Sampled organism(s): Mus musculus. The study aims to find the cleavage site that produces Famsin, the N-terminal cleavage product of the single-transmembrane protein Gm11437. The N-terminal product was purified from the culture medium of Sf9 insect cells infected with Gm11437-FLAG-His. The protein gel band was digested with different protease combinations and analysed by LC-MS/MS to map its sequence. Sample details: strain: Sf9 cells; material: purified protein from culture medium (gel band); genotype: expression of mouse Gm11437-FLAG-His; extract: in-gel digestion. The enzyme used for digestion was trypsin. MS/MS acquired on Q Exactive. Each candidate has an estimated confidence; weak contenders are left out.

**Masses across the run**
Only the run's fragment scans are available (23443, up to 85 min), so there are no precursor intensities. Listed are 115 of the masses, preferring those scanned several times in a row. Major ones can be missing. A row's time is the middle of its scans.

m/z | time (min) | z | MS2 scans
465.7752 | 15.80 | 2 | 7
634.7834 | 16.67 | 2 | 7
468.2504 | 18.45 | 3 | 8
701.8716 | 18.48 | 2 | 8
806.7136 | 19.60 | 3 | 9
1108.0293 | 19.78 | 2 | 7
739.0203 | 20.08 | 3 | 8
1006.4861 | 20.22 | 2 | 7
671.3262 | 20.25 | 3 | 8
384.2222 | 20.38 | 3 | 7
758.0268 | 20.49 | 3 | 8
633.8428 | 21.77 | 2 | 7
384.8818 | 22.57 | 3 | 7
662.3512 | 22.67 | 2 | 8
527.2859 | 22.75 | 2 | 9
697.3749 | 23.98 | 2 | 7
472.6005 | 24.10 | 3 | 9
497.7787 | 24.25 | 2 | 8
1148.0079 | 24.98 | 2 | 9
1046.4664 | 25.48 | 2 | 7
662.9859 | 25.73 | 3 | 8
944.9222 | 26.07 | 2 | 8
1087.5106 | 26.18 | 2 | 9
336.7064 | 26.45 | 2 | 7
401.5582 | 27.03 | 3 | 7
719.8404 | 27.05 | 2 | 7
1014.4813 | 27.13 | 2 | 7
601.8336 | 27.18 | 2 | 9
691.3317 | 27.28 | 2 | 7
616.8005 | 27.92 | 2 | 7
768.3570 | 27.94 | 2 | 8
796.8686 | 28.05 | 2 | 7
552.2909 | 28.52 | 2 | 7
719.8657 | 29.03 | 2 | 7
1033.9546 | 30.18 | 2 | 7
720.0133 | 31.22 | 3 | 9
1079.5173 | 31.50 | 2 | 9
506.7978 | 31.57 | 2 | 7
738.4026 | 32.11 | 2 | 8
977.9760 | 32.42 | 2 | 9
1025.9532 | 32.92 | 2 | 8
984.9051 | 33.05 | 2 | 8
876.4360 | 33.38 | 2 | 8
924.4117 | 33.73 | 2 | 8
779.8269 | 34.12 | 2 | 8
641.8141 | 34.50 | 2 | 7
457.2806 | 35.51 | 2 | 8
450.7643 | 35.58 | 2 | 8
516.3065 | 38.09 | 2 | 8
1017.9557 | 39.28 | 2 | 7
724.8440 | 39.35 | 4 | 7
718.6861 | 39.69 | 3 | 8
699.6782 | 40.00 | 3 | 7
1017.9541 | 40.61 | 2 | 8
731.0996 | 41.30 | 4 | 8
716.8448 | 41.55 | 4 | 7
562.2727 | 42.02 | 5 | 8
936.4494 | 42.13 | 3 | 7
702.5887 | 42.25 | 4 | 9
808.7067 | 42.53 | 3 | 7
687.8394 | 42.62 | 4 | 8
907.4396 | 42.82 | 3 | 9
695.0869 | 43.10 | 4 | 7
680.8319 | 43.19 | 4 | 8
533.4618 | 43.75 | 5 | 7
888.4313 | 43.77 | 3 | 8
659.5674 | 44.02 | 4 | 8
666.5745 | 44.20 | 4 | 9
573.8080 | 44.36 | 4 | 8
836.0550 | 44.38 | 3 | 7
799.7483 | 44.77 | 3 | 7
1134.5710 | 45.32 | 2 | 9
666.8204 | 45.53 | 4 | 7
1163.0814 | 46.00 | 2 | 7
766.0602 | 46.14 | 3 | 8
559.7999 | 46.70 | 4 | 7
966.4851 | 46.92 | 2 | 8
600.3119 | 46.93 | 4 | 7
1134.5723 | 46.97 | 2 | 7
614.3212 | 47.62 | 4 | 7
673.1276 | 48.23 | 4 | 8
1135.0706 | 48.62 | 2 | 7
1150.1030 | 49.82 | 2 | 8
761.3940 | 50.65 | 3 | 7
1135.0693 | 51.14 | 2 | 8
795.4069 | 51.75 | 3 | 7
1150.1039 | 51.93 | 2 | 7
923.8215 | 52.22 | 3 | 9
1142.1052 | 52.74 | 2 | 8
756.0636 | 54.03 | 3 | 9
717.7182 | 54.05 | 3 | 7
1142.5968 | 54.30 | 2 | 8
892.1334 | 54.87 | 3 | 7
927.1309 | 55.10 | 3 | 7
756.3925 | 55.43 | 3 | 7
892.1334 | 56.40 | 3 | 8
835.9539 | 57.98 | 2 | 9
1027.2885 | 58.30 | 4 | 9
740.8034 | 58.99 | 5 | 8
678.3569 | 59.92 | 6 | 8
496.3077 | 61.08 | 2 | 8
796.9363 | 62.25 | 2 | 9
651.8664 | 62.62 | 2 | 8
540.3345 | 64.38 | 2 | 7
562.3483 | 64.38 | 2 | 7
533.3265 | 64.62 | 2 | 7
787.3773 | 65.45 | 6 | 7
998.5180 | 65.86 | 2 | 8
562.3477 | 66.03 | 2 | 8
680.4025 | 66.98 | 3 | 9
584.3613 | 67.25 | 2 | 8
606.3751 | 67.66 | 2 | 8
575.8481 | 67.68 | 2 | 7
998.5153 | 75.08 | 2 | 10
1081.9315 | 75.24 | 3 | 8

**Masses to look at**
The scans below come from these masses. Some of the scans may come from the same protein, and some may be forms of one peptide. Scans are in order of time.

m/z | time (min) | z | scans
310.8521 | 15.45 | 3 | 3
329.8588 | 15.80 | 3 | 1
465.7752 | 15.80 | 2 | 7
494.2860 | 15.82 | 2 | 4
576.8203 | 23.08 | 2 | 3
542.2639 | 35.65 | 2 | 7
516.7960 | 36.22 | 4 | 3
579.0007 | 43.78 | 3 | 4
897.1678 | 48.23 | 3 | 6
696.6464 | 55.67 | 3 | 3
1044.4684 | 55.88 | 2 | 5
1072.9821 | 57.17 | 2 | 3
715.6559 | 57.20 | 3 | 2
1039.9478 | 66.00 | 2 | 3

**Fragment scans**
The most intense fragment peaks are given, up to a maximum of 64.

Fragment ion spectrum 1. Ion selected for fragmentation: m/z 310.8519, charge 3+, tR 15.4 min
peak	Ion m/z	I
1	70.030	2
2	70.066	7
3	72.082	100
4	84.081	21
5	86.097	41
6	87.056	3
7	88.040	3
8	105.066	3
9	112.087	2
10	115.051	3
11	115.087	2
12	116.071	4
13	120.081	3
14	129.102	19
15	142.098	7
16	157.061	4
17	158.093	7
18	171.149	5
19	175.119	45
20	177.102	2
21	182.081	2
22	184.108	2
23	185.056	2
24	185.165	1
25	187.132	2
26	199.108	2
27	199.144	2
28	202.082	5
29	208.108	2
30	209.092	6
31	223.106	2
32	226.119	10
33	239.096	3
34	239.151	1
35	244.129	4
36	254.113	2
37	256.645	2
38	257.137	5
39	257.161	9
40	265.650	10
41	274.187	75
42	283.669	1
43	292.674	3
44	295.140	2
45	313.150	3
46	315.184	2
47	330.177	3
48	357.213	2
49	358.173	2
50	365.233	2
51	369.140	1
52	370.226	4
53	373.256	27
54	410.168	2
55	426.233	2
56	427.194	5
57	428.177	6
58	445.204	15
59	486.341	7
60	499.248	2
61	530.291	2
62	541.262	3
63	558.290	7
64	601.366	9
First choice: SNKDLVVR
Posterior probability: 99%
Lower-ranked matches: nothing close
From: Uncharacterized protein C17orf78 homolog (Gm11437, Q5QR91)
Labelled peaks:
ion	m/z
imm(V)	72.082
imm(K-NH3)	84.081
imm(L/I)	86.097
imm(N)	87.056
imm(D)	88.040
imm(R-NH3)	112.087
y1-NH3	158.093
internal-VV-CO	171.149
y1	175.119
b2-NH3	185.056
y3^2	187.132
internal-VV	199.144
b2	202.082
b4^2	223.106
internal-KD	244.129
y2-NH3	257.161
y2	274.187
y5-NH3^2	292.674
b3-NH3	313.150
b3	330.177
internal-KDL	357.213
internal-NKD	358.173
y6^2	365.233
y3	373.256
b4-H2O	427.194
b4-NH3	428.177
b4	445.204
y4	486.341
a5	530.291
b5-NH3	541.262
b5	558.290
y5	601.366

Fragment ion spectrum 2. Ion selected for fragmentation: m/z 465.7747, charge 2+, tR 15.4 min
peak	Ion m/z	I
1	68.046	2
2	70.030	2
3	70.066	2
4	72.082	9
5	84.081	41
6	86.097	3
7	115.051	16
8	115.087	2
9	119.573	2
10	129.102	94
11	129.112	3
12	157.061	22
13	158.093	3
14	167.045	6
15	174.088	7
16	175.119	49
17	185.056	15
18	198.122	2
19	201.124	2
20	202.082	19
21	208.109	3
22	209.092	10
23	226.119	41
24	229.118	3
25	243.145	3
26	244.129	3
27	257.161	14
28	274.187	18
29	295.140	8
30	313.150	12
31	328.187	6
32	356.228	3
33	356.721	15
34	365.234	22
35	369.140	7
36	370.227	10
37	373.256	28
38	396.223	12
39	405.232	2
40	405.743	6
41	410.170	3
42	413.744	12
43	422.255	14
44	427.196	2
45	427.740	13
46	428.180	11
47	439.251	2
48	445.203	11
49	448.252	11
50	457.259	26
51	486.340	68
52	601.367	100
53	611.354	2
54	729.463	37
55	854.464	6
The same neutral mass as scan 1, in a different charge state and at about the same time. Shared peaks include that scan's b2, b4, y1, y2, y3, y4, y5 and y6^2.
First choice: SNKDLVVR
Posterior probability: 99%
Lower-ranked matches: nothing close
From: Uncharacterized protein C17orf78 homolog (Gm11437, Q5QR91)
Labelled peaks:
ion	m/z
imm(V)	72.082
imm(K-NH3)	84.081
imm(L/I)	86.097
imm(R)	129.112
y1-NH3	158.093
a2	174.088
y1	175.119
b2-NH3	185.056
internal-DL-CO	201.124
b2	202.082
internal-DL	229.118
internal-NK	243.145
internal-KD	244.129
y2-NH3	257.161
y2	274.187
b3-NH3	313.150
internal-DLV	328.187
y3-NH3	356.228
y6-NH3^2	356.721
y6^2	365.234
y3	373.256
y7-NH3^2	413.744
y7^2	422.255
b4-H2O	427.196
b4-NH3	428.180
b4	445.203
p-NH3^2	457.259
y4	486.340
y5	601.367
y6	729.463

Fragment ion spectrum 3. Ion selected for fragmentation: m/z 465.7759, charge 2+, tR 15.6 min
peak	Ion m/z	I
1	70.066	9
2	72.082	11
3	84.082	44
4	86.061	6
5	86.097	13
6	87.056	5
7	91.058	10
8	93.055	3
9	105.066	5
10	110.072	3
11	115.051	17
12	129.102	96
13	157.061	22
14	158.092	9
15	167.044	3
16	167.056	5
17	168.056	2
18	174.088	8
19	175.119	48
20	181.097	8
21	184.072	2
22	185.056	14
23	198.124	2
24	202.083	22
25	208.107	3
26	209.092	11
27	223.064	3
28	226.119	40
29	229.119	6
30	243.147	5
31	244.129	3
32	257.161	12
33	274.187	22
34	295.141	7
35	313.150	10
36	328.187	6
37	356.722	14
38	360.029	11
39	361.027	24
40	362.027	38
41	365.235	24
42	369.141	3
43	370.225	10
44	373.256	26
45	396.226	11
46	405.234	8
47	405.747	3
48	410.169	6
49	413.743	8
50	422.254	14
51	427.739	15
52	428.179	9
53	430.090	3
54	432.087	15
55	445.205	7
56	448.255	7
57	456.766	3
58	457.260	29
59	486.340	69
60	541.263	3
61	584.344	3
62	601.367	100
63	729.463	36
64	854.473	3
Same precursor as scan 2 and at about the same time. Shared peaks include that scan's y1, y2, y3, y4, y5, y6, y6^2 and y7^2.
First choice: SNKDLVVR
Posterior probability: 99%
Lower-ranked matches: nothing close
From: Uncharacterized protein C17orf78 homolog (Gm11437, Q5QR91)
Labelled peaks:
ion	m/z
imm(V)	72.082
imm(K-NH3)	84.082
imm(L/I)	86.097
imm(N)	87.056
y1-NH3	158.092
a2	174.088
y1	175.119
b2-H2O	184.072
b2-NH3	185.056
b2	202.083
internal-DL	229.119
internal-NK	243.147
internal-KD	244.129
y2-NH3	257.161
y2	274.187
b3-NH3	313.150
internal-DLV	328.187
y6-NH3^2	356.722
y6^2	365.235
y3	373.256
y7-NH3^2	413.743
y7^2	422.254
b4-NH3	428.179
b4	445.205
p-H2O^2	456.766
p-NH3^2	457.260
y4	486.340
b5-NH3	541.263
y5-NH3	584.344
y5	601.367
y6	729.463

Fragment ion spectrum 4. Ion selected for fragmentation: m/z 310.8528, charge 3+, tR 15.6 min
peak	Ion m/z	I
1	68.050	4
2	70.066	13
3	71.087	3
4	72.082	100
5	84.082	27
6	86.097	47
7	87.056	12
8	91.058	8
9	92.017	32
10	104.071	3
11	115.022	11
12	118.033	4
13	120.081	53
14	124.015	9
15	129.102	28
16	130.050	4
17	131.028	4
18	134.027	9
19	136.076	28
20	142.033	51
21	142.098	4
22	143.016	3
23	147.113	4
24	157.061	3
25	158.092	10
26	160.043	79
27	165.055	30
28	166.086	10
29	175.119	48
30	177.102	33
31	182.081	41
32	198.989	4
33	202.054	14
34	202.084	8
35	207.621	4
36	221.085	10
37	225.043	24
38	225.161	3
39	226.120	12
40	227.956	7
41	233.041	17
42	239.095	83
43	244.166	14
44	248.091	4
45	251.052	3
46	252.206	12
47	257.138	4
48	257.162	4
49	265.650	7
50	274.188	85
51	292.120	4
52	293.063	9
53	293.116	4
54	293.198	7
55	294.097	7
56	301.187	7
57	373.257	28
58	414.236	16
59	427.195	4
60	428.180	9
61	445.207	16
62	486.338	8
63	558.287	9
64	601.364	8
Same neutral mass as scan 3, in a different charge state and at about the same time. Shared peaks include that scan's b2, b4, y1, y2, y3, y4 and y5.
First choice: SNKDLVVR
Posterior probability: 99%
Lower-ranked matches: nothing close
From: Uncharacterized protein C17orf78 homolog (Gm11437, Q5QR91)
Labelled peaks:
ion	m/z
imm(V)	72.082
imm(K-NH3)	84.082
imm(L/I)	86.097
imm(N)	87.056
y1-NH3	158.092
y1	175.119
b2	202.084
y2-NH3	257.162
y2	274.188
y5^2	301.187
y3	373.257
b4-H2O	427.195
b4-NH3	428.180
b4	445.207
y4	486.338
b5	558.287
y5	601.364

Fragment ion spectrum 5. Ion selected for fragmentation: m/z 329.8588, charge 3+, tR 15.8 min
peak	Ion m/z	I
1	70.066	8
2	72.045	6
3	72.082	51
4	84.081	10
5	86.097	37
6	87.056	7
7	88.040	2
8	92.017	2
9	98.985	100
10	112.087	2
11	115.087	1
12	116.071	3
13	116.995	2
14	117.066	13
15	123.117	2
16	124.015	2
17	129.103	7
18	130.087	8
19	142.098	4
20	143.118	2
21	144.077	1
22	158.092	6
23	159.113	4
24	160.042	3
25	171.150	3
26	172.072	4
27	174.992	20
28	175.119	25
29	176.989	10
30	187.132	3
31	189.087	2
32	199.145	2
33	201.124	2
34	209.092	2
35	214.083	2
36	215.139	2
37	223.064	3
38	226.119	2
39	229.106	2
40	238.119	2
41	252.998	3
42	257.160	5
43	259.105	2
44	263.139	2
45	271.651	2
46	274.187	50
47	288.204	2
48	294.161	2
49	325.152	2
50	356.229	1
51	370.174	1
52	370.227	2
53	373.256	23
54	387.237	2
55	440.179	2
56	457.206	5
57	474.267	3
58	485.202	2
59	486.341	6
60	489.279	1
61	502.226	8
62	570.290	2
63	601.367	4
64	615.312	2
Relative to scan 3, the neutral mass is about 57.02 Da heavier. Recurring here: scan 3's y1, y2, y3, y4 and y5. Moved by the same mass: that scan's b2 to 259.105, b4 to 502.226.
First choice: [+57.0215]-SNKDLVVR
Posterior probability: 75%
Lower-ranked matches: nothing close
From: Uncharacterized protein C17orf78 homolog (Gm11437, Q5QR91), if the peptide is right
Labelled peaks:
ion	m/z
imm(V)	72.082
imm(K-NH3)	84.081
imm(L/I)	86.097
imm(N)	87.056
imm(D)	88.040
imm(R-NH3)	112.087
a1	117.066
y1-NH3	158.092
internal-VV-CO	171.150
y1	175.119
y3^2	187.132
internal-VV	199.145
y2-NH3	257.160
b2	259.105
y2	274.187
y3-NH3	356.229
b3-NH3	370.174
y3	373.256
b4-NH3	485.202
y4	486.341
b4	502.226
y5	601.367
b5	615.312

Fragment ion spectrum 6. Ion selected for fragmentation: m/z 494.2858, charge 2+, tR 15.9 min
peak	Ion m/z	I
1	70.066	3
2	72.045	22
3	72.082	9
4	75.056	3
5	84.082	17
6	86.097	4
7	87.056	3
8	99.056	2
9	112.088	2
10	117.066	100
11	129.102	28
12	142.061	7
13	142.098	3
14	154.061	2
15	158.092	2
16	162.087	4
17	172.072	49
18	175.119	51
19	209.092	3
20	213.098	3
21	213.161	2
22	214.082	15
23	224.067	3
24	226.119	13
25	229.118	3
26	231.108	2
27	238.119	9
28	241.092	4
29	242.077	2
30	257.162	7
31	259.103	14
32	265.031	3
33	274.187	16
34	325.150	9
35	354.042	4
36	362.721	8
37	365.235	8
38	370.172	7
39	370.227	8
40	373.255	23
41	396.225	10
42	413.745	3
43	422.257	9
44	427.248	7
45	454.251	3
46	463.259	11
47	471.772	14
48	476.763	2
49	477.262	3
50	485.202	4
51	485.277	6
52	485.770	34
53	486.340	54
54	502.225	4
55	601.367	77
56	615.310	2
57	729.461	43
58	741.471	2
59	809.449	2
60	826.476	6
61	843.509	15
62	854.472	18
Against scan 3, the neutral mass is about 57.02 Da heavier. Recurring here: scan 3's y1, y2, y3, y4, y5, y6, y6^2 and y7^2. Shifted by that mass: that scan's b2 to 259.103, b4 to 502.225.
First choice: [+57.0215]-SNKDLVVR
Posterior probability: 85%
Lower-ranked matches: nothing close
From: Uncharacterized protein C17orf78 homolog (Gm11437, Q5QR91)
Labelled peaks:
ion	m/z
imm(V)	72.082
imm(K-NH3)	84.082
imm(L/I)	86.097
imm(N)	87.056
imm(R-NH3)	112.088
a1	117.066
y1-NH3	158.092
y1	175.119
internal-LV	213.161
internal-DL	229.118
a2	231.108
b2-H2O	241.092
b2-NH3	242.077
y2-NH3	257.162
b2	259.103
y2	274.187
y6^2	365.235
b3-NH3	370.172
y3	373.255
y7-NH3^2	413.745
y7^2	422.257
b4-NH3	485.202
p-H2O^2	485.277
p-NH3^2	485.770
y4	486.340
b4	502.225
y5	601.367
b5	615.310
y6	729.461
y7-NH3	826.476
y7	843.509

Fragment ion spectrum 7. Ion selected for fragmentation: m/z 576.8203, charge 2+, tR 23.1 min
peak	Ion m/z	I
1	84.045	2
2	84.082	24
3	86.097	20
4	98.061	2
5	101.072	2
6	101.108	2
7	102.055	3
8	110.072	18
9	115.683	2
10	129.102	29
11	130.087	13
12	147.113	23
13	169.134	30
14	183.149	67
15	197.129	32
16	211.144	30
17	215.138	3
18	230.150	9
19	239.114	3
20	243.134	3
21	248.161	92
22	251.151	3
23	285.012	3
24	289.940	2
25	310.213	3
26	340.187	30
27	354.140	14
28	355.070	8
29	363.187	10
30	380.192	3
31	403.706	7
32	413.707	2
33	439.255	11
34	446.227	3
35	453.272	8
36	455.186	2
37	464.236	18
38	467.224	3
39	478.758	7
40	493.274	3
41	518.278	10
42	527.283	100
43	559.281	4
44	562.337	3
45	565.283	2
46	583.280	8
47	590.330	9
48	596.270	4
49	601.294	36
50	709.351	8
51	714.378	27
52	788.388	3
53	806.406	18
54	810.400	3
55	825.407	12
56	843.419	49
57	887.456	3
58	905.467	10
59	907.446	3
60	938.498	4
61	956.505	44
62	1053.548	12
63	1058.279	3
First choice: VPLEIHTDTK
Posterior probability: 99%
Lower-ranked matches: nothing close
From: Uncharacterized protein C17orf78 homolog (Gm11437, Q5QR91)
Labelled peaks:
ion	m/z
imm(E-H2O)	84.045
imm(K-NH3)	84.082
imm(L/I)	86.097
imm(K)	101.108
imm(E)	102.055
imm(H)	110.072
y1-H2O	129.102
y1-NH3	130.087
y1	147.113
a2	169.134
internal-PL-CO	183.149
b2	197.129
internal-PL	211.144
internal-LE-CO	215.138
y2-H2O	230.150
internal-HT	239.114
internal-LE	243.134
y2	248.161
internal-IH	251.151
b3	310.213
internal-PLE	340.187
internal-HTD	354.140
y3	363.187
internal-EIH	380.192
b4	439.255
y4-H2O	446.227
internal-PLEI	453.272
internal-HTDT	455.186
y4	464.236
internal-IHTD	467.224
y8^2	478.758
internal-LEIH	493.274
y9-H2O^2	518.278
y9^2	527.283
y5-H2O	583.280
internal-PLEIH	590.330
y5	601.294
y6	714.378
y7-H2O	825.407
y7	843.419
b8-H2O	887.456
b8	905.467
y8-H2O	938.498
y8	956.505
y9	1053.548

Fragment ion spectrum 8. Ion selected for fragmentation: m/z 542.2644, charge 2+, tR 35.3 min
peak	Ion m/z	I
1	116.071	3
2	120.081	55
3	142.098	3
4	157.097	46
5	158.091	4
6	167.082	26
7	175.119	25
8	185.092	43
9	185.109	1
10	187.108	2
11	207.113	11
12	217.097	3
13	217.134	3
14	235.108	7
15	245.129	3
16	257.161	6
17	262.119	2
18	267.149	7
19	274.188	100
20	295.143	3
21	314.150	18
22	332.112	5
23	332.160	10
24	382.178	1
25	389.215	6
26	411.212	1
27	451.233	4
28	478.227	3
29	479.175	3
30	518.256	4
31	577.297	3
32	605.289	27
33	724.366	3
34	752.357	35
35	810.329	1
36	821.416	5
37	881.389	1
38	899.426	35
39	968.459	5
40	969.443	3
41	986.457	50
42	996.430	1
First choice: PSFFSEDVR
Posterior probability: 99%
Lower-ranked matches: nothing close
From: Uncharacterized protein C17orf78 homolog (Gm11437, Q5QR91)
Labelled peaks:
ion	m/z
imm(F)	120.081
a2	157.097
y1-NH3	158.091
b2-H2O	167.082
y1	175.119
b2	185.092
internal-SF-CO	207.113
internal-SF-H2O	217.097
internal-SF	235.108
y2-NH3	257.161
internal-FF-CO	267.149
y2	274.188
internal-FF	295.143
b3-H2O	314.150
b3	332.160
internal-SFF	382.178
y3	389.215
internal-FSED	479.175
y4	518.256
y5	605.289
y6	752.357
b7	810.329
y7	899.426
y8	986.457

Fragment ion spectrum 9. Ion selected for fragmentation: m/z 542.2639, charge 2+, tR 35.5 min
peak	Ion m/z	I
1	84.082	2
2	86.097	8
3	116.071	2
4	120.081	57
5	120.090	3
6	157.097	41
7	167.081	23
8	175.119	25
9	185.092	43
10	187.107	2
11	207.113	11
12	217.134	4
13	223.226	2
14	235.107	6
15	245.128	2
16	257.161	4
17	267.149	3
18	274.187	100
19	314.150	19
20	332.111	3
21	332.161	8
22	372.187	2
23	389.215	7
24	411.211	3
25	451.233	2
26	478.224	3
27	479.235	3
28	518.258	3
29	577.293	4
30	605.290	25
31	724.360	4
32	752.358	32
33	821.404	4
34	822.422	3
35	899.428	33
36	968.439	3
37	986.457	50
Same precursor as scan 8 and at about the same time. Shared peaks include scan 8's y1, y2, y3, y4, y5, y6, y7 and y8.
First choice: PSFFSEDVR
Posterior probability: 99%
Lower-ranked matches: nothing close
From: Uncharacterized protein C17orf78 homolog (Gm11437, Q5QR91)
Labelled peaks:
ion	m/z
imm(F)	120.081
a2	157.097
b2-H2O	167.081
y1	175.119
b2	185.092
internal-SF-CO	207.113
internal-SF	235.107
y2-NH3	257.161
y2	274.187
b3-H2O	314.150
internal-SED	332.111
b3	332.161
y3-NH3	372.187
y3	389.215
a4	451.233
b4	479.235
y4	518.258
y5	605.290
y6	752.358
y7	899.428
y8-H2O	968.439
y8	986.457

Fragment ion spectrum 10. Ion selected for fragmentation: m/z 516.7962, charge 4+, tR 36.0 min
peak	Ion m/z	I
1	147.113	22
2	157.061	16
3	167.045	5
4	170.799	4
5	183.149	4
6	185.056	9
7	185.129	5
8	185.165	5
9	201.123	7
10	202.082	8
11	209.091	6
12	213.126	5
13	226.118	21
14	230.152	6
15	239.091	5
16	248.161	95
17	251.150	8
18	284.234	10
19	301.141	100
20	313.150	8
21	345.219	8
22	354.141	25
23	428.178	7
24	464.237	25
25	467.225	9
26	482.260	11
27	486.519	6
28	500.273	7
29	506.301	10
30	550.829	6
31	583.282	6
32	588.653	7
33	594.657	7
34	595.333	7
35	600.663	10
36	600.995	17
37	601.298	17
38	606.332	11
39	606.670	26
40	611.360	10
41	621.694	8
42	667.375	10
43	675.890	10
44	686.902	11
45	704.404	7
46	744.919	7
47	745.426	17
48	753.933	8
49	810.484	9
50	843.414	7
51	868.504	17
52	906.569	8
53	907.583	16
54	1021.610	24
Against scan 7, the neutral mass is about 911.53 Da heavier. Recurring here: scan 7's y1, y2, y4, y5 and y7.
First choice: SNKDLVVRVPLEIHTDTK
Posterior probability: 99%
Lower-ranked matches: nothing close
From: Uncharacterized protein C17orf78 homolog (Gm11437, Q5QR91)
Labelled peaks:
ion	m/z
y1	147.113
b2-NH3	185.056
b2	202.082
y2-H2O	230.152
y2	248.161
internal-IH	251.150
b3-NH3	313.150
internal-HTD	354.141
b4-NH3	428.178
y4	464.237
internal-IHTD	467.225
b9^2	506.301
y5-H2O	583.282
y5	601.298
b16^3	606.332
b11^2	611.360
y16^3	621.694
b12-NH3^2	667.375
b12^2	675.890
y12^2	704.404
y13-H2O^2	744.919
y13-NH3^2	745.426
y13^2	753.933
y14^2	810.484
y7	843.414

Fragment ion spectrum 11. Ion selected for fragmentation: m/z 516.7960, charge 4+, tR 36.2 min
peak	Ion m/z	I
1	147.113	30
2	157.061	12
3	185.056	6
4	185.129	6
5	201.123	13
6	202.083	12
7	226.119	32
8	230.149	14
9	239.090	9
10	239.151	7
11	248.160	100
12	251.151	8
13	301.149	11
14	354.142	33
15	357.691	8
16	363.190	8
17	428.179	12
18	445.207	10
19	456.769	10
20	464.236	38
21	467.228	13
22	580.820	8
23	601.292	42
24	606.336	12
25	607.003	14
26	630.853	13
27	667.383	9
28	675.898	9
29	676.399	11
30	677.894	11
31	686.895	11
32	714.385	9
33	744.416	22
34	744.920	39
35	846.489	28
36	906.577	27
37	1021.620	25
Same precursor as scan 10 and at about the same time. Shared peaks include that scan's b2, b12^2, b16^3, y1, y2, y4 and y5.
First choice: SNKDLVVRVPLEIHTDTK
Posterior probability: 99%
Lower-ranked matches: nothing close
From: Uncharacterized protein C17orf78 homolog (Gm11437, Q5QR91)
Labelled peaks:
ion	m/z
y1	147.113
b2-NH3	185.056
b2	202.083
y2-H2O	230.149
y2	248.160
internal-IH	251.151
y5^2	301.149
internal-HTD	354.142
y6^2	357.691
y3	363.190
b4-NH3	428.179
b4	445.207
b8^2	456.769
y4	464.236
internal-IHTD	467.228
y5	601.292
b16^3	606.336
b12-NH3^2	667.383
b12^2	675.898
b12^2 13C	676.399
y6	714.385
y13-H2O^2	744.920

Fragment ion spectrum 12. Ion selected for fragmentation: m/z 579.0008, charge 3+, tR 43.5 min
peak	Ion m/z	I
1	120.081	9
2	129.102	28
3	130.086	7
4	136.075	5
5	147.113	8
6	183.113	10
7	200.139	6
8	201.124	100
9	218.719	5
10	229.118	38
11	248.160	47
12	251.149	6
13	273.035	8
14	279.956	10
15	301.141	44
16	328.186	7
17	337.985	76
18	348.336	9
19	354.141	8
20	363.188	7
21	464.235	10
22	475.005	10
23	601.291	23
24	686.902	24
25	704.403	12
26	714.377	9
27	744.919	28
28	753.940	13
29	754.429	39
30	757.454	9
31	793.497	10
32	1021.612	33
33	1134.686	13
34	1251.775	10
Compared with scan 11, the neutral mass is about 329.17 Da lighter. Shared peaks include scan 11's y1, y2, y3, y4, y5 and y6.
First choice: DLVVRVPLEIHTDTK
Posterior probability: 99%
Lower-ranked matches: nothing close
From: Uncharacterized protein C17orf78 homolog (Gm11437, Q5QR91)
Labelled peaks:
ion	m/z
y1-H2O	129.102
y1-NH3	130.086
y1	147.113
a2	201.124
b2	229.118
y2	248.160
internal-IH	251.149
b3	328.186
internal-HTD	354.141
y3	363.188
y4	464.235
y5	601.291
b12^2	686.902
y12^2	704.403
y6	714.377
y13^2	753.940
b9	1021.612
b10	1134.686

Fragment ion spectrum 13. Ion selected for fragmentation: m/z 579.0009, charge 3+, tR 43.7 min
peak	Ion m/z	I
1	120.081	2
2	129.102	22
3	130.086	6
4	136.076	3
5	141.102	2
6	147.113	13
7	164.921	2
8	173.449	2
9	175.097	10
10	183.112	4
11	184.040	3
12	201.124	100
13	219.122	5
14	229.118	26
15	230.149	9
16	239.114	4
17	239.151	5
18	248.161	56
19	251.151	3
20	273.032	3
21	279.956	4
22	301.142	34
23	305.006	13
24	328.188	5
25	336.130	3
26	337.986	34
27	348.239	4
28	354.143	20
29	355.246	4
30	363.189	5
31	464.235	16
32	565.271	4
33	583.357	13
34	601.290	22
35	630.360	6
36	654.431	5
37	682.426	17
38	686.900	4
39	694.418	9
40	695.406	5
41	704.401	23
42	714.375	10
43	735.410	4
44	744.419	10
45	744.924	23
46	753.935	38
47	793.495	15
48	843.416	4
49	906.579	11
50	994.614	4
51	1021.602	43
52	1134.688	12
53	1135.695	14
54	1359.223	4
Same precursor as scan 12 and at about the same time. Recurring here: scan 12's y1, y2, y3, y4, y5, y6, y12^2 and y13^2.
First choice: DLVVRVPLEIHTDTK
Posterior probability: 99%
Lower-ranked matches: nothing close
From: Uncharacterized protein C17orf78 homolog (Gm11437, Q5QR91)
Labelled peaks:
ion	m/z
y1-H2O	129.102
y1-NH3	130.086
y1	147.113
a2	201.124
b2	229.118
y2-H2O	230.149
internal-HT	239.114
y2	248.161
internal-IH	251.151
b3	328.188
internal-HTD-H2O	336.130
internal-HTD	354.143
internal-VVR	355.246
y3	363.189
y4	464.235
b5	583.357
y5	601.290
a6	654.431
b6	682.426
b12^2	686.900
y12^2	704.401
y6	714.375
b13-H2O^2	735.410
b13^2	744.419
y13-H2O^2	744.924
y13^2	753.935
y7	843.416
b9	1021.602
b10	1134.688
b10 13C	1135.695

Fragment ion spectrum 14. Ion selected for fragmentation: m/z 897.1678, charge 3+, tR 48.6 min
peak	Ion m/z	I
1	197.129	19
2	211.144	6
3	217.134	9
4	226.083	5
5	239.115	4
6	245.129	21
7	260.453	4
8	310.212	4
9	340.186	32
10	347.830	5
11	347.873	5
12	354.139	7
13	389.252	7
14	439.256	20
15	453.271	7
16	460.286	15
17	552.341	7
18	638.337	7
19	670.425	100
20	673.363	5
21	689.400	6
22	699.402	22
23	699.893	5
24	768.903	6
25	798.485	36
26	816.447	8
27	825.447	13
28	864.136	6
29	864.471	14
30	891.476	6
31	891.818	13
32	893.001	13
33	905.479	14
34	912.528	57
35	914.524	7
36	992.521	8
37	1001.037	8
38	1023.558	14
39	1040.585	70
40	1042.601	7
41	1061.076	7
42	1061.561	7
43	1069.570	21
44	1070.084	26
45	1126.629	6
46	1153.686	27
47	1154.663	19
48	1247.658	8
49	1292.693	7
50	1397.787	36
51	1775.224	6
Against scan 7, the neutral mass is about 1536.86 Da heavier. The peaks in common include that scan's b2, b3, b4 and b8.
First choice: VPLEIHTDTKGTPFIQNQPIATLR
Posterior probability: 99%
Lower-ranked matches: nothing close
From: Uncharacterized protein C17orf78 homolog (Gm11437, Q5QR91)
Labelled peaks:
ion	m/z
b2	197.129
internal-PL	211.144
internal-PF-CO	217.134
internal-HT	239.115
internal-PF	245.129
b3	310.212
internal-PLE	340.186
internal-HTD	354.139
y3	389.252
b4	439.256
internal-PLEI	453.271
y4	460.286
b5	552.341
b12-NH3^2	638.337
y6	670.425
b6	689.400
y12^2	699.402
b14^2	768.903
y7	798.485
b15-H2O^2	816.447
b15^2	825.447
y23^3	864.136
y23^3 13C	864.471
p-NH3^3	891.476
p-NH3^3 13C	891.818
y16^2	893.001
b8	905.479
y8	912.528
y18-NH3^2	992.521
y18^2	1001.037
y9-NH3	1023.558
y9	1040.585
y19-NH3^2	1061.076
y19^2	1069.570
y10	1153.686
b12	1292.693
y12	1397.787

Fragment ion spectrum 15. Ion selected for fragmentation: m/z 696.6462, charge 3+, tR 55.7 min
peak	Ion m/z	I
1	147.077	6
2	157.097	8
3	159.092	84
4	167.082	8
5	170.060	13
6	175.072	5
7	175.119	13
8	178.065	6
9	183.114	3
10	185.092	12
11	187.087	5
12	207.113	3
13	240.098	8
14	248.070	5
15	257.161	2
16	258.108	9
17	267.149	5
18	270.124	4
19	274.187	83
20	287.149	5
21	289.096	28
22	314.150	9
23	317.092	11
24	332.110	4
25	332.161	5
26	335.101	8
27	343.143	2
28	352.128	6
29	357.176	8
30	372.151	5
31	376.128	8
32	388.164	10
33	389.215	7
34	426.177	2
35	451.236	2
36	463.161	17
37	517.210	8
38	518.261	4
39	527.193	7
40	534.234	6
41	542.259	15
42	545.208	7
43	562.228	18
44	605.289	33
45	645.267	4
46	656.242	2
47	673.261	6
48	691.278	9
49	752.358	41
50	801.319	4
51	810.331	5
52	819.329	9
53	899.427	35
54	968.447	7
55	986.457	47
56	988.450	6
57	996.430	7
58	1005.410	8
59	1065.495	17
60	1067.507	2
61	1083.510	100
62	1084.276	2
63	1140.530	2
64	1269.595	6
Against scan 8, the neutral mass is about 1004.40 Da heavier. Shared peaks include scan 8's y1, y2, y3, y4, y5, y6, y7 and y8.
First choice: SSC[+57.0215]QVEQWPSFFSEDVR
Posterior probability: 99%
Lower-ranked matches: nothing close
From: Uncharacterized protein C17orf78 homolog (Gm11437, Q5QR91)
Labelled peaks:
ion	m/z
a2	147.077
internal-PS-CO	157.097
imm(W)	159.092
internal-PS-H2O	167.082
b2	175.072
y1	175.119
internal-PS	185.092
internal-EQ-H2O	240.098
internal-SC[+57.0215]	248.070
y2-NH3	257.161
internal-EQ	258.108
y2	274.187
internal-C[+57.0215]Q	289.096
internal-PSF-H2O	314.150
b3-H2O	317.092
internal-SED	332.110
internal-PSF	332.161
b3	335.101
internal-QVE	357.176
internal-SC[+57.0215]Q	376.128
internal-C[+57.0215]QV	388.164
y3	389.215
b4	463.161
internal-C[+57.0215]QVE	517.210
y4	518.261
a5	534.234
y9^2	542.259
b5-NH3	545.208
b5	562.228
y5	605.289
b6-H2O	673.261
b6	691.278
y6	752.358
b7-H2O	801.319
b7	819.329
y7	899.427
y8-H2O	968.447
y8	986.457
b8	1005.410
y9-H2O	1065.495
y9	1083.510
y10	1269.595

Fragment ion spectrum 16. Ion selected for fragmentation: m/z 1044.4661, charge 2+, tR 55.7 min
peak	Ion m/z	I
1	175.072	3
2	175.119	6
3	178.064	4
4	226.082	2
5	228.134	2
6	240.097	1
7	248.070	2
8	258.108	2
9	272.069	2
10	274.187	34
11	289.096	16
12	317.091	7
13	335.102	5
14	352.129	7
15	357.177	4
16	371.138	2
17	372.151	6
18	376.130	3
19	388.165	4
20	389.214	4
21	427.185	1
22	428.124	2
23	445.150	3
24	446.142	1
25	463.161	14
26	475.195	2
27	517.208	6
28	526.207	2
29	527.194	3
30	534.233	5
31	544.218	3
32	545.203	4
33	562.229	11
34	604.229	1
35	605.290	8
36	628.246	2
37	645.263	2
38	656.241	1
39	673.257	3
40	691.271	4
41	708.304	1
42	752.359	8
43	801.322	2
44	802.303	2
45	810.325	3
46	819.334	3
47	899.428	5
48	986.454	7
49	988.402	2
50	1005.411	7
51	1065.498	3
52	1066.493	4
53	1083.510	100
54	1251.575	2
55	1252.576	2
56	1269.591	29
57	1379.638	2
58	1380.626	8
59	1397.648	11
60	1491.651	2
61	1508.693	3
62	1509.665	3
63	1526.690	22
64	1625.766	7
The same neutral mass as scan 15, in a different charge state and at about the same time. Recurring here: that scan's y2, y3, y5, y6, y7, y8, y9 and y10.
First choice: SSC[+57.0215]QVEQWPSFFSEDVR
Posterior probability: 99%
Lower-ranked matches: nothing close
From: Uncharacterized protein C17orf78 homolog (Gm11437, Q5QR91)
Labelled peaks:
ion	m/z
b2	175.072
y1	175.119
internal-QV	228.134
internal-EQ-H2O	240.097
internal-SC[+57.0215]	248.070
internal-EQ	258.108
y2	274.187
internal-C[+57.0215]Q	289.096
b3-H2O	317.091
b3	335.102
internal-QVE	357.177
internal-SC[+57.0215]Q	376.130
internal-C[+57.0215]QV	388.165
y3	389.214
b4-H2O	445.150
b4	463.161
internal-SC[+57.0215]QV	475.195
internal-C[+57.0215]QVE	517.208
a5	534.233
b5-H2O	544.218
b5-NH3	545.203
b5	562.229
y5	605.290
b6-H2O	673.257
b6	691.271
y6	752.359
b7-H2O	801.322
b7-NH3	802.303
b7	819.334
y7	899.428
y8	986.454
b8	1005.411
y9-H2O	1065.498
y9-NH3	1066.493
y9	1083.510
y10-H2O	1251.575
y10-H2O 13C	1252.576
y10	1269.591
y11-H2O	1379.638
y11-NH3	1380.626
y11	1397.648
y12-H2O	1508.693
y12-NH3	1509.665
y12	1526.690
y13	1625.766

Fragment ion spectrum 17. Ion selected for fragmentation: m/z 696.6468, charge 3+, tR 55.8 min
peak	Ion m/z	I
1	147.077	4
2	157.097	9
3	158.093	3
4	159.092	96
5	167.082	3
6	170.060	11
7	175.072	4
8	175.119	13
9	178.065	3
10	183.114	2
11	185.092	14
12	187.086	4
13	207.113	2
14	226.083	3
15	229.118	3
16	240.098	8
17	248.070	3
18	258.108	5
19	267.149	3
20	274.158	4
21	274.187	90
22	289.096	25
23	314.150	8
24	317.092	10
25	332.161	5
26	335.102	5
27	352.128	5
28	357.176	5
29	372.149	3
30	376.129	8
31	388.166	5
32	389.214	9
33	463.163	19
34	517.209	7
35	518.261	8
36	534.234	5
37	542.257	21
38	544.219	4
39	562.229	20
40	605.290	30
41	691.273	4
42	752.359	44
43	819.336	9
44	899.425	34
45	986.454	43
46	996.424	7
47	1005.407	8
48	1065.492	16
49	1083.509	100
Same neutral mass as scan 16, at another charge and at about the same time. Shared peaks include scan 16's y1, y2, y3, y5, y6, y7, y8 and y9.
First choice: SSC[+57.0215]QVEQWPSFFSEDVR
Posterior probability: 99%
Lower-ranked matches: nothing close
From: Uncharacterized protein C17orf78 homolog (Gm11437, Q5QR91)
Labelled peaks:
ion	m/z
a2	147.077
internal-PS-CO	157.097
y1-NH3	158.093
imm(W)	159.092
internal-PS-H2O	167.082
b2	175.072
y1	175.119
internal-PS	185.092
internal-VE	229.118
internal-EQ-H2O	240.098
internal-SC[+57.0215]	248.070
internal-EQ	258.108
y2	274.187
internal-C[+57.0215]Q	289.096
internal-PSF-H2O	314.150
b3-H2O	317.092
internal-PSF	332.161
b3	335.102
internal-QVE	357.176
internal-SC[+57.0215]Q	376.129
internal-C[+57.0215]QV	388.166
y3	389.214
b4	463.163
internal-C[+57.0215]QVE	517.209
y4	518.261
a5	534.234
y9^2	542.257
b5-H2O	544.219
b5	562.229
y5	605.290
b6	691.273
y6	752.359
b7	819.336
y7	899.425
y8	986.454
b8	1005.407
y9-H2O	1065.492
y9	1083.509

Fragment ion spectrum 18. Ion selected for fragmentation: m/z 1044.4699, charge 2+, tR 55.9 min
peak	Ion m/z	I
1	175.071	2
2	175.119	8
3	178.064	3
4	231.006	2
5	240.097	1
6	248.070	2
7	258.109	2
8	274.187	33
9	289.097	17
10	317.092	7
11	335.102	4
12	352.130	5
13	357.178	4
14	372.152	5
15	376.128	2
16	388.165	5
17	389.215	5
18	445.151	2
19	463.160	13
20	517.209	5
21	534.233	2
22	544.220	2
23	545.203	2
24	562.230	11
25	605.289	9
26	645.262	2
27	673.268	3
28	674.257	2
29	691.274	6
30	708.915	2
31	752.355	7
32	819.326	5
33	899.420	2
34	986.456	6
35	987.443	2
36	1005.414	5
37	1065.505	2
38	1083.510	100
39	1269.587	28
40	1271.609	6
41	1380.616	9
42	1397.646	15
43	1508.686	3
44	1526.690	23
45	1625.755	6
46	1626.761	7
The same neutral mass as scan 17, in a different charge state and at about the same time. Shared peaks include scan 17's y1, y2, y3, y5, y6, y7, y8 and y9.
First choice: SSC[+57.0215]QVEQWPSFFSEDVR
Posterior probability: 99%
Lower-ranked matches: nothing close
From: Uncharacterized protein C17orf78 homolog (Gm11437, Q5QR91)
Labelled peaks:
ion	m/z
b2	175.071
y1	175.119
internal-EQ-H2O	240.097
internal-SC[+57.0215]	248.070
internal-EQ	258.109
y2	274.187
internal-C[+57.0215]Q	289.097
b3-H2O	317.092
b3	335.102
internal-QVE	357.178
internal-SC[+57.0215]Q	376.128
internal-C[+57.0215]QV	388.165
y3	389.215
b4-H2O	445.151
b4	463.160
internal-C[+57.0215]QVE	517.209
a5	534.233
b5-H2O	544.220
b5-NH3	545.203
b5	562.230
y5	605.289
b6	691.274
y6	752.355
b7	819.326
y7	899.420
y8	986.456
b8	1005.414
y9-H2O	1065.505
y9	1083.510
y10	1269.587
y11-NH3	1380.616
y11	1397.646
y12-H2O	1508.686
y12	1526.690
y13	1625.755
y13 13C	1626.761

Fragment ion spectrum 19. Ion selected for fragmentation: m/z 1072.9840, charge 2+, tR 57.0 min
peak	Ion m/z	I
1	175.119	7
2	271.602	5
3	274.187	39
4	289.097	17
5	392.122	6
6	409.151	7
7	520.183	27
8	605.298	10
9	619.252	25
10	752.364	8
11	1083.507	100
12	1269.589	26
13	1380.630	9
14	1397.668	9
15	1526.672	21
Compared with scan 18, the neutral mass is about 57.03 Da heavier. The peaks in common include scan 18's y1, y2, y5, y6, y9, y10, y11 and y12. Shifted by that mass: that scan's b3 to 392.122, b4 to 520.183, b5 to 619.252.
First choice: [+57.0215]-SSC[+57.0215]QVEQWPSFFSEDVR
Posterior probability: 75%
Lower-ranked matches: nothing close
From: Uncharacterized protein C17orf78 homolog (Gm11437, Q5QR91), if the peptide is right
Labelled peaks:
ion	m/z
y1	175.119
y2	274.187
internal-C[+57.0215]Q	289.097
b3	392.122
b4	520.183
y5	605.298
b5	619.252
y6	752.364
y9	1083.507
y10	1269.589
y11-NH3	1380.630
y11	1397.668
y12	1526.672

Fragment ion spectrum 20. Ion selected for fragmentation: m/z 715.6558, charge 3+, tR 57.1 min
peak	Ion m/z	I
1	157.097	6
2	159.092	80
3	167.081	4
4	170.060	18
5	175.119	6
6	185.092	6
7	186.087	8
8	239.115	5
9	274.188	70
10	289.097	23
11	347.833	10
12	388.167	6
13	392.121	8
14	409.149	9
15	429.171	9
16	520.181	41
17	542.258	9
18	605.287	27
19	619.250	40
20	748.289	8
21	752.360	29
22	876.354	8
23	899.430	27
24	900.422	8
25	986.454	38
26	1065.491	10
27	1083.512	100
Relative to scan 18, the neutral mass is about 57.02 Da heavier. Shared peaks include scan 18's y1, y2, y5, y6, y7, y8 and y9. Moved by the same mass: scan 18's b3 to 392.121, b4 to 520.181, b5 to 619.250, b6 to 748.289, b7 to 876.354.
First choice: [+57.0215]-SSC[+57.0215]QVEQWPSFFSEDVR
Posterior probability: 75%
Lower-ranked matches: nothing close
From: Uncharacterized protein C17orf78 homolog (Gm11437, Q5QR91), if the peptide is right
Labelled peaks:
ion	m/z
internal-PS-CO	157.097
imm(W)	159.092
internal-PS-H2O	167.081
y1	175.119
internal-PS	185.092
y2	274.188
internal-C[+57.0215]Q	289.097
internal-C[+57.0215]QV	388.167
b3	392.121
b4	520.181
y9^2	542.258
y5	605.287
b5	619.250
b6	748.289
y6	752.360
b7	876.354
y7	899.430
y8	986.454
y9-H2O	1065.491
y9	1083.512

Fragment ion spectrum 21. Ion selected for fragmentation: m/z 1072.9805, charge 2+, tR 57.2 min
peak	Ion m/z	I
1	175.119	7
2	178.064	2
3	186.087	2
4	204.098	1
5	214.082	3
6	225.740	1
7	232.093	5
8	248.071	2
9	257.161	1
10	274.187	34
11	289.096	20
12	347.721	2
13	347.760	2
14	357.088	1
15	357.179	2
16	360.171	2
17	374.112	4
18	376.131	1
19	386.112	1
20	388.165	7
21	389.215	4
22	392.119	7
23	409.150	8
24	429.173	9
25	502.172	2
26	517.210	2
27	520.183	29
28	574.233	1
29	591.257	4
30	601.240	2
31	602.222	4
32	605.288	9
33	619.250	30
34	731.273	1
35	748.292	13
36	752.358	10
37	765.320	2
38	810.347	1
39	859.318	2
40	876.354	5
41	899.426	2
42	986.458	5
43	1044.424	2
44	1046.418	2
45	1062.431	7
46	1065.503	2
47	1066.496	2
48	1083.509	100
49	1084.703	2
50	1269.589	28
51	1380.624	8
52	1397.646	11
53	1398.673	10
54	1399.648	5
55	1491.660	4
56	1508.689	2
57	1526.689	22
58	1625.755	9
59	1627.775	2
Relative to scan 18, this peptide measures about 57.02 Da heavier. Recurring here: that scan's y6, y7, y8, y9, y10, y11, y12 and y13. Shifted by that mass: that scan's b2 to 232.093, b3 to 392.119, b4 to 520.183, b5 to 619.250, b6 to 748.292.
First choice: [+57.0215]-SSC[+57.0215]QVEQWPSFFSEDVR
Posterior probability: 65%
Lower-ranked matches: nothing close
From: Uncharacterized protein C17orf78 homolog (Gm11437, Q5QR91), if the peptide is right
Labelled peaks:
ion	m/z
y1	175.119
a2	204.098
b2-H2O	214.082
b2	232.093
internal-SC[+57.0215]	248.071
y2-NH3	257.161
y2	274.187
internal-C[+57.0215]Q	289.096
internal-QVE	357.179
b3-H2O	374.112
internal-SC[+57.0215]Q	376.131
internal-C[+57.0215]QV	388.165
y3	389.215
b3	392.119
b4-H2O	502.172
internal-C[+57.0215]QVE	517.210
b4	520.183
a5	591.257
b5-H2O	601.240
b5-NH3	602.222
y5	605.288
b5	619.250
b6-NH3	731.273
b6	748.292
y6	752.358
b7-NH3	859.318
b7	876.354
y7	899.426
y8	986.458
b8-H2O	1044.424
b8	1062.431
y9-H2O	1065.503
y9	1083.509
y10	1269.589
y11-NH3	1380.624
y11	1397.646
y12-H2O	1508.689
y12	1526.689
y13	1625.755

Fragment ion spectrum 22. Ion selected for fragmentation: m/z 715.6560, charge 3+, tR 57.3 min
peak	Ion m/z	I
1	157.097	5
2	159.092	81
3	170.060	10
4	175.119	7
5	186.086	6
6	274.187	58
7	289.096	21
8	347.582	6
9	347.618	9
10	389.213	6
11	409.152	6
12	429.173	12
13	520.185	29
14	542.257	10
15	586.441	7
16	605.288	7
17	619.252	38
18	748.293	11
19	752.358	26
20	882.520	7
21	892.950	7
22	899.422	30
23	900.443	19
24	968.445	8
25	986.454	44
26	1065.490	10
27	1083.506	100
Relative to scan 18, this peptide measures about 57.02 Da heavier. Shared peaks include that scan's y1, y2, y3, y5, y6, y7, y8 and y9. Shifted by that mass: that scan's b4 to 520.185, b5 to 619.252, b6 to 748.293.
First choice: [+57.0215]-SSC[+57.0215]QVEQWPSFFSEDVR
Posterior probability: 75%
Lower-ranked matches: nothing close
From: Uncharacterized protein C17orf78 homolog (Gm11437, Q5QR91), if the peptide is right
Labelled peaks:
ion	m/z
imm(W)	159.092
y1	175.119
y2	274.187
internal-C[+57.0215]Q	289.096
y3	389.213
b4	520.185
y9^2	542.257
y5	605.288
b5	619.252
b6	748.293
y6	752.358
y7	899.422
y8-H2O	968.445
y8	986.454
y9-H2O	1065.490
y9	1083.506

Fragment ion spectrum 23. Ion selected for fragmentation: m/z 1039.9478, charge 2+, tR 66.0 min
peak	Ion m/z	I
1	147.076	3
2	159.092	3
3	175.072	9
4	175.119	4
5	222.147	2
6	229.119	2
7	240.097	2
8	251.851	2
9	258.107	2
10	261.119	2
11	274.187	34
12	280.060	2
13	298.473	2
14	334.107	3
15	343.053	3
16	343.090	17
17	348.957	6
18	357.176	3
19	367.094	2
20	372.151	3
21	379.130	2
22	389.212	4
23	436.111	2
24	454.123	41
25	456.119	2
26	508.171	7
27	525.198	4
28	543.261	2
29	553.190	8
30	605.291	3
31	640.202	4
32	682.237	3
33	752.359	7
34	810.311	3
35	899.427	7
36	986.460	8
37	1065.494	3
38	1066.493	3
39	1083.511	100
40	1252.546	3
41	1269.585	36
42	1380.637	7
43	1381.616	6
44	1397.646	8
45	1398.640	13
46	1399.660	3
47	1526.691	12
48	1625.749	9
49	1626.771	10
Compared with scan 15, the neutral mass is about 9.04 Da lighter. Shared peaks include scan 15's y2, y3, y5, y6, y7, y8, y9 and y10. Shifted by that mass: that scan's b4 to 454.123, b5 to 553.190, b6 to 682.237.
First choice: SSC[+47.9847]QVEQWPSFFSEDVR
Posterior probability: 90%
Lower-ranked matches: nothing close
From: Uncharacterized protein C17orf78 homolog (Gm11437, Q5QR91)
Labelled peaks:
ion	m/z
a2	147.076
imm(W)	159.092
b2	175.072
y1	175.119
internal-VE	229.119
internal-EQ-H2O	240.097
internal-EQ	258.107
y2	274.187
internal-C[+47.9847]Q	280.060
internal-QVE	357.176
internal-SC[+47.9847]Q	367.094
internal-C[+47.9847]QV	379.130
y3	389.212
b4-H2O	436.111
b4	454.123
internal-C[+47.9847]QVE	508.171
a5	525.198
b5	553.190
y5	605.291
b6	682.237
y6	752.359
y7	899.427
y8	986.460
y9-H2O	1065.494
y9-NH3	1066.493
y9	1083.511
y10	1269.585
y11-NH3	1380.637
y11	1397.646
y11 13C	1398.640
y12	1526.691
y13	1625.749

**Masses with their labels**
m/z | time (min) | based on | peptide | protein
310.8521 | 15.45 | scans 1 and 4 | SNKDLVVR | Gm11437
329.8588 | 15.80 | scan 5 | [+57.0215]-SNKDLVVR (uncertain) | Gm11437, if the peptide is right
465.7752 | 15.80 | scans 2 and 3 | SNKDLVVR | Gm11437
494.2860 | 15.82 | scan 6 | [+57.0215]-SNKDLVVR | Gm11437
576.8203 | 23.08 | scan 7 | VPLEIHTDTK | Gm11437
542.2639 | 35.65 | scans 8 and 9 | PSFFSEDVR | Gm11437
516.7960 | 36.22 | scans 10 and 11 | SNKDLVVRVPLEIHTDTK | Gm11437
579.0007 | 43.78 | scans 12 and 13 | DLVVRVPLEIHTDTK | Gm11437
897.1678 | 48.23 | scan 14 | VPLEIHTDTKGTPFIQNQPIATLR | Gm11437
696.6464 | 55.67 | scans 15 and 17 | SSC[+57.0215]QVEQWPSFFSEDVR | Gm11437
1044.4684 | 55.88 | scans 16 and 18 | SSC[+57.0215]QVEQWPSFFSEDVR | Gm11437
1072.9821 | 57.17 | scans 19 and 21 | [+57.0215]-SSC[+57.0215]QVEQWPSFFSEDVR (uncertain) | Gm11437, if the peptide is right
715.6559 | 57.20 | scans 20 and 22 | [+57.0215]-SSC[+57.0215]QVEQWPSFFSEDVR (uncertain) | Gm11437, if the peptide is right
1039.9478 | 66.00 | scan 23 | SSC[+47.9847]QVEQWPSFFSEDVR | Gm11437

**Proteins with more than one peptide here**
- Scans 1, 2, 3, 4, 6, 7, 8, 9, 10, 11, 12, 13, 14, 15, 16, 17, 18 and 23: 7 peptides of Uncharacterized protein C17orf78 homolog (Gm11437, Q5QR91). These scans cover residues 24-72 of its 290 residues. Scans 5, 19, 20, 21 and 22 may belong here too.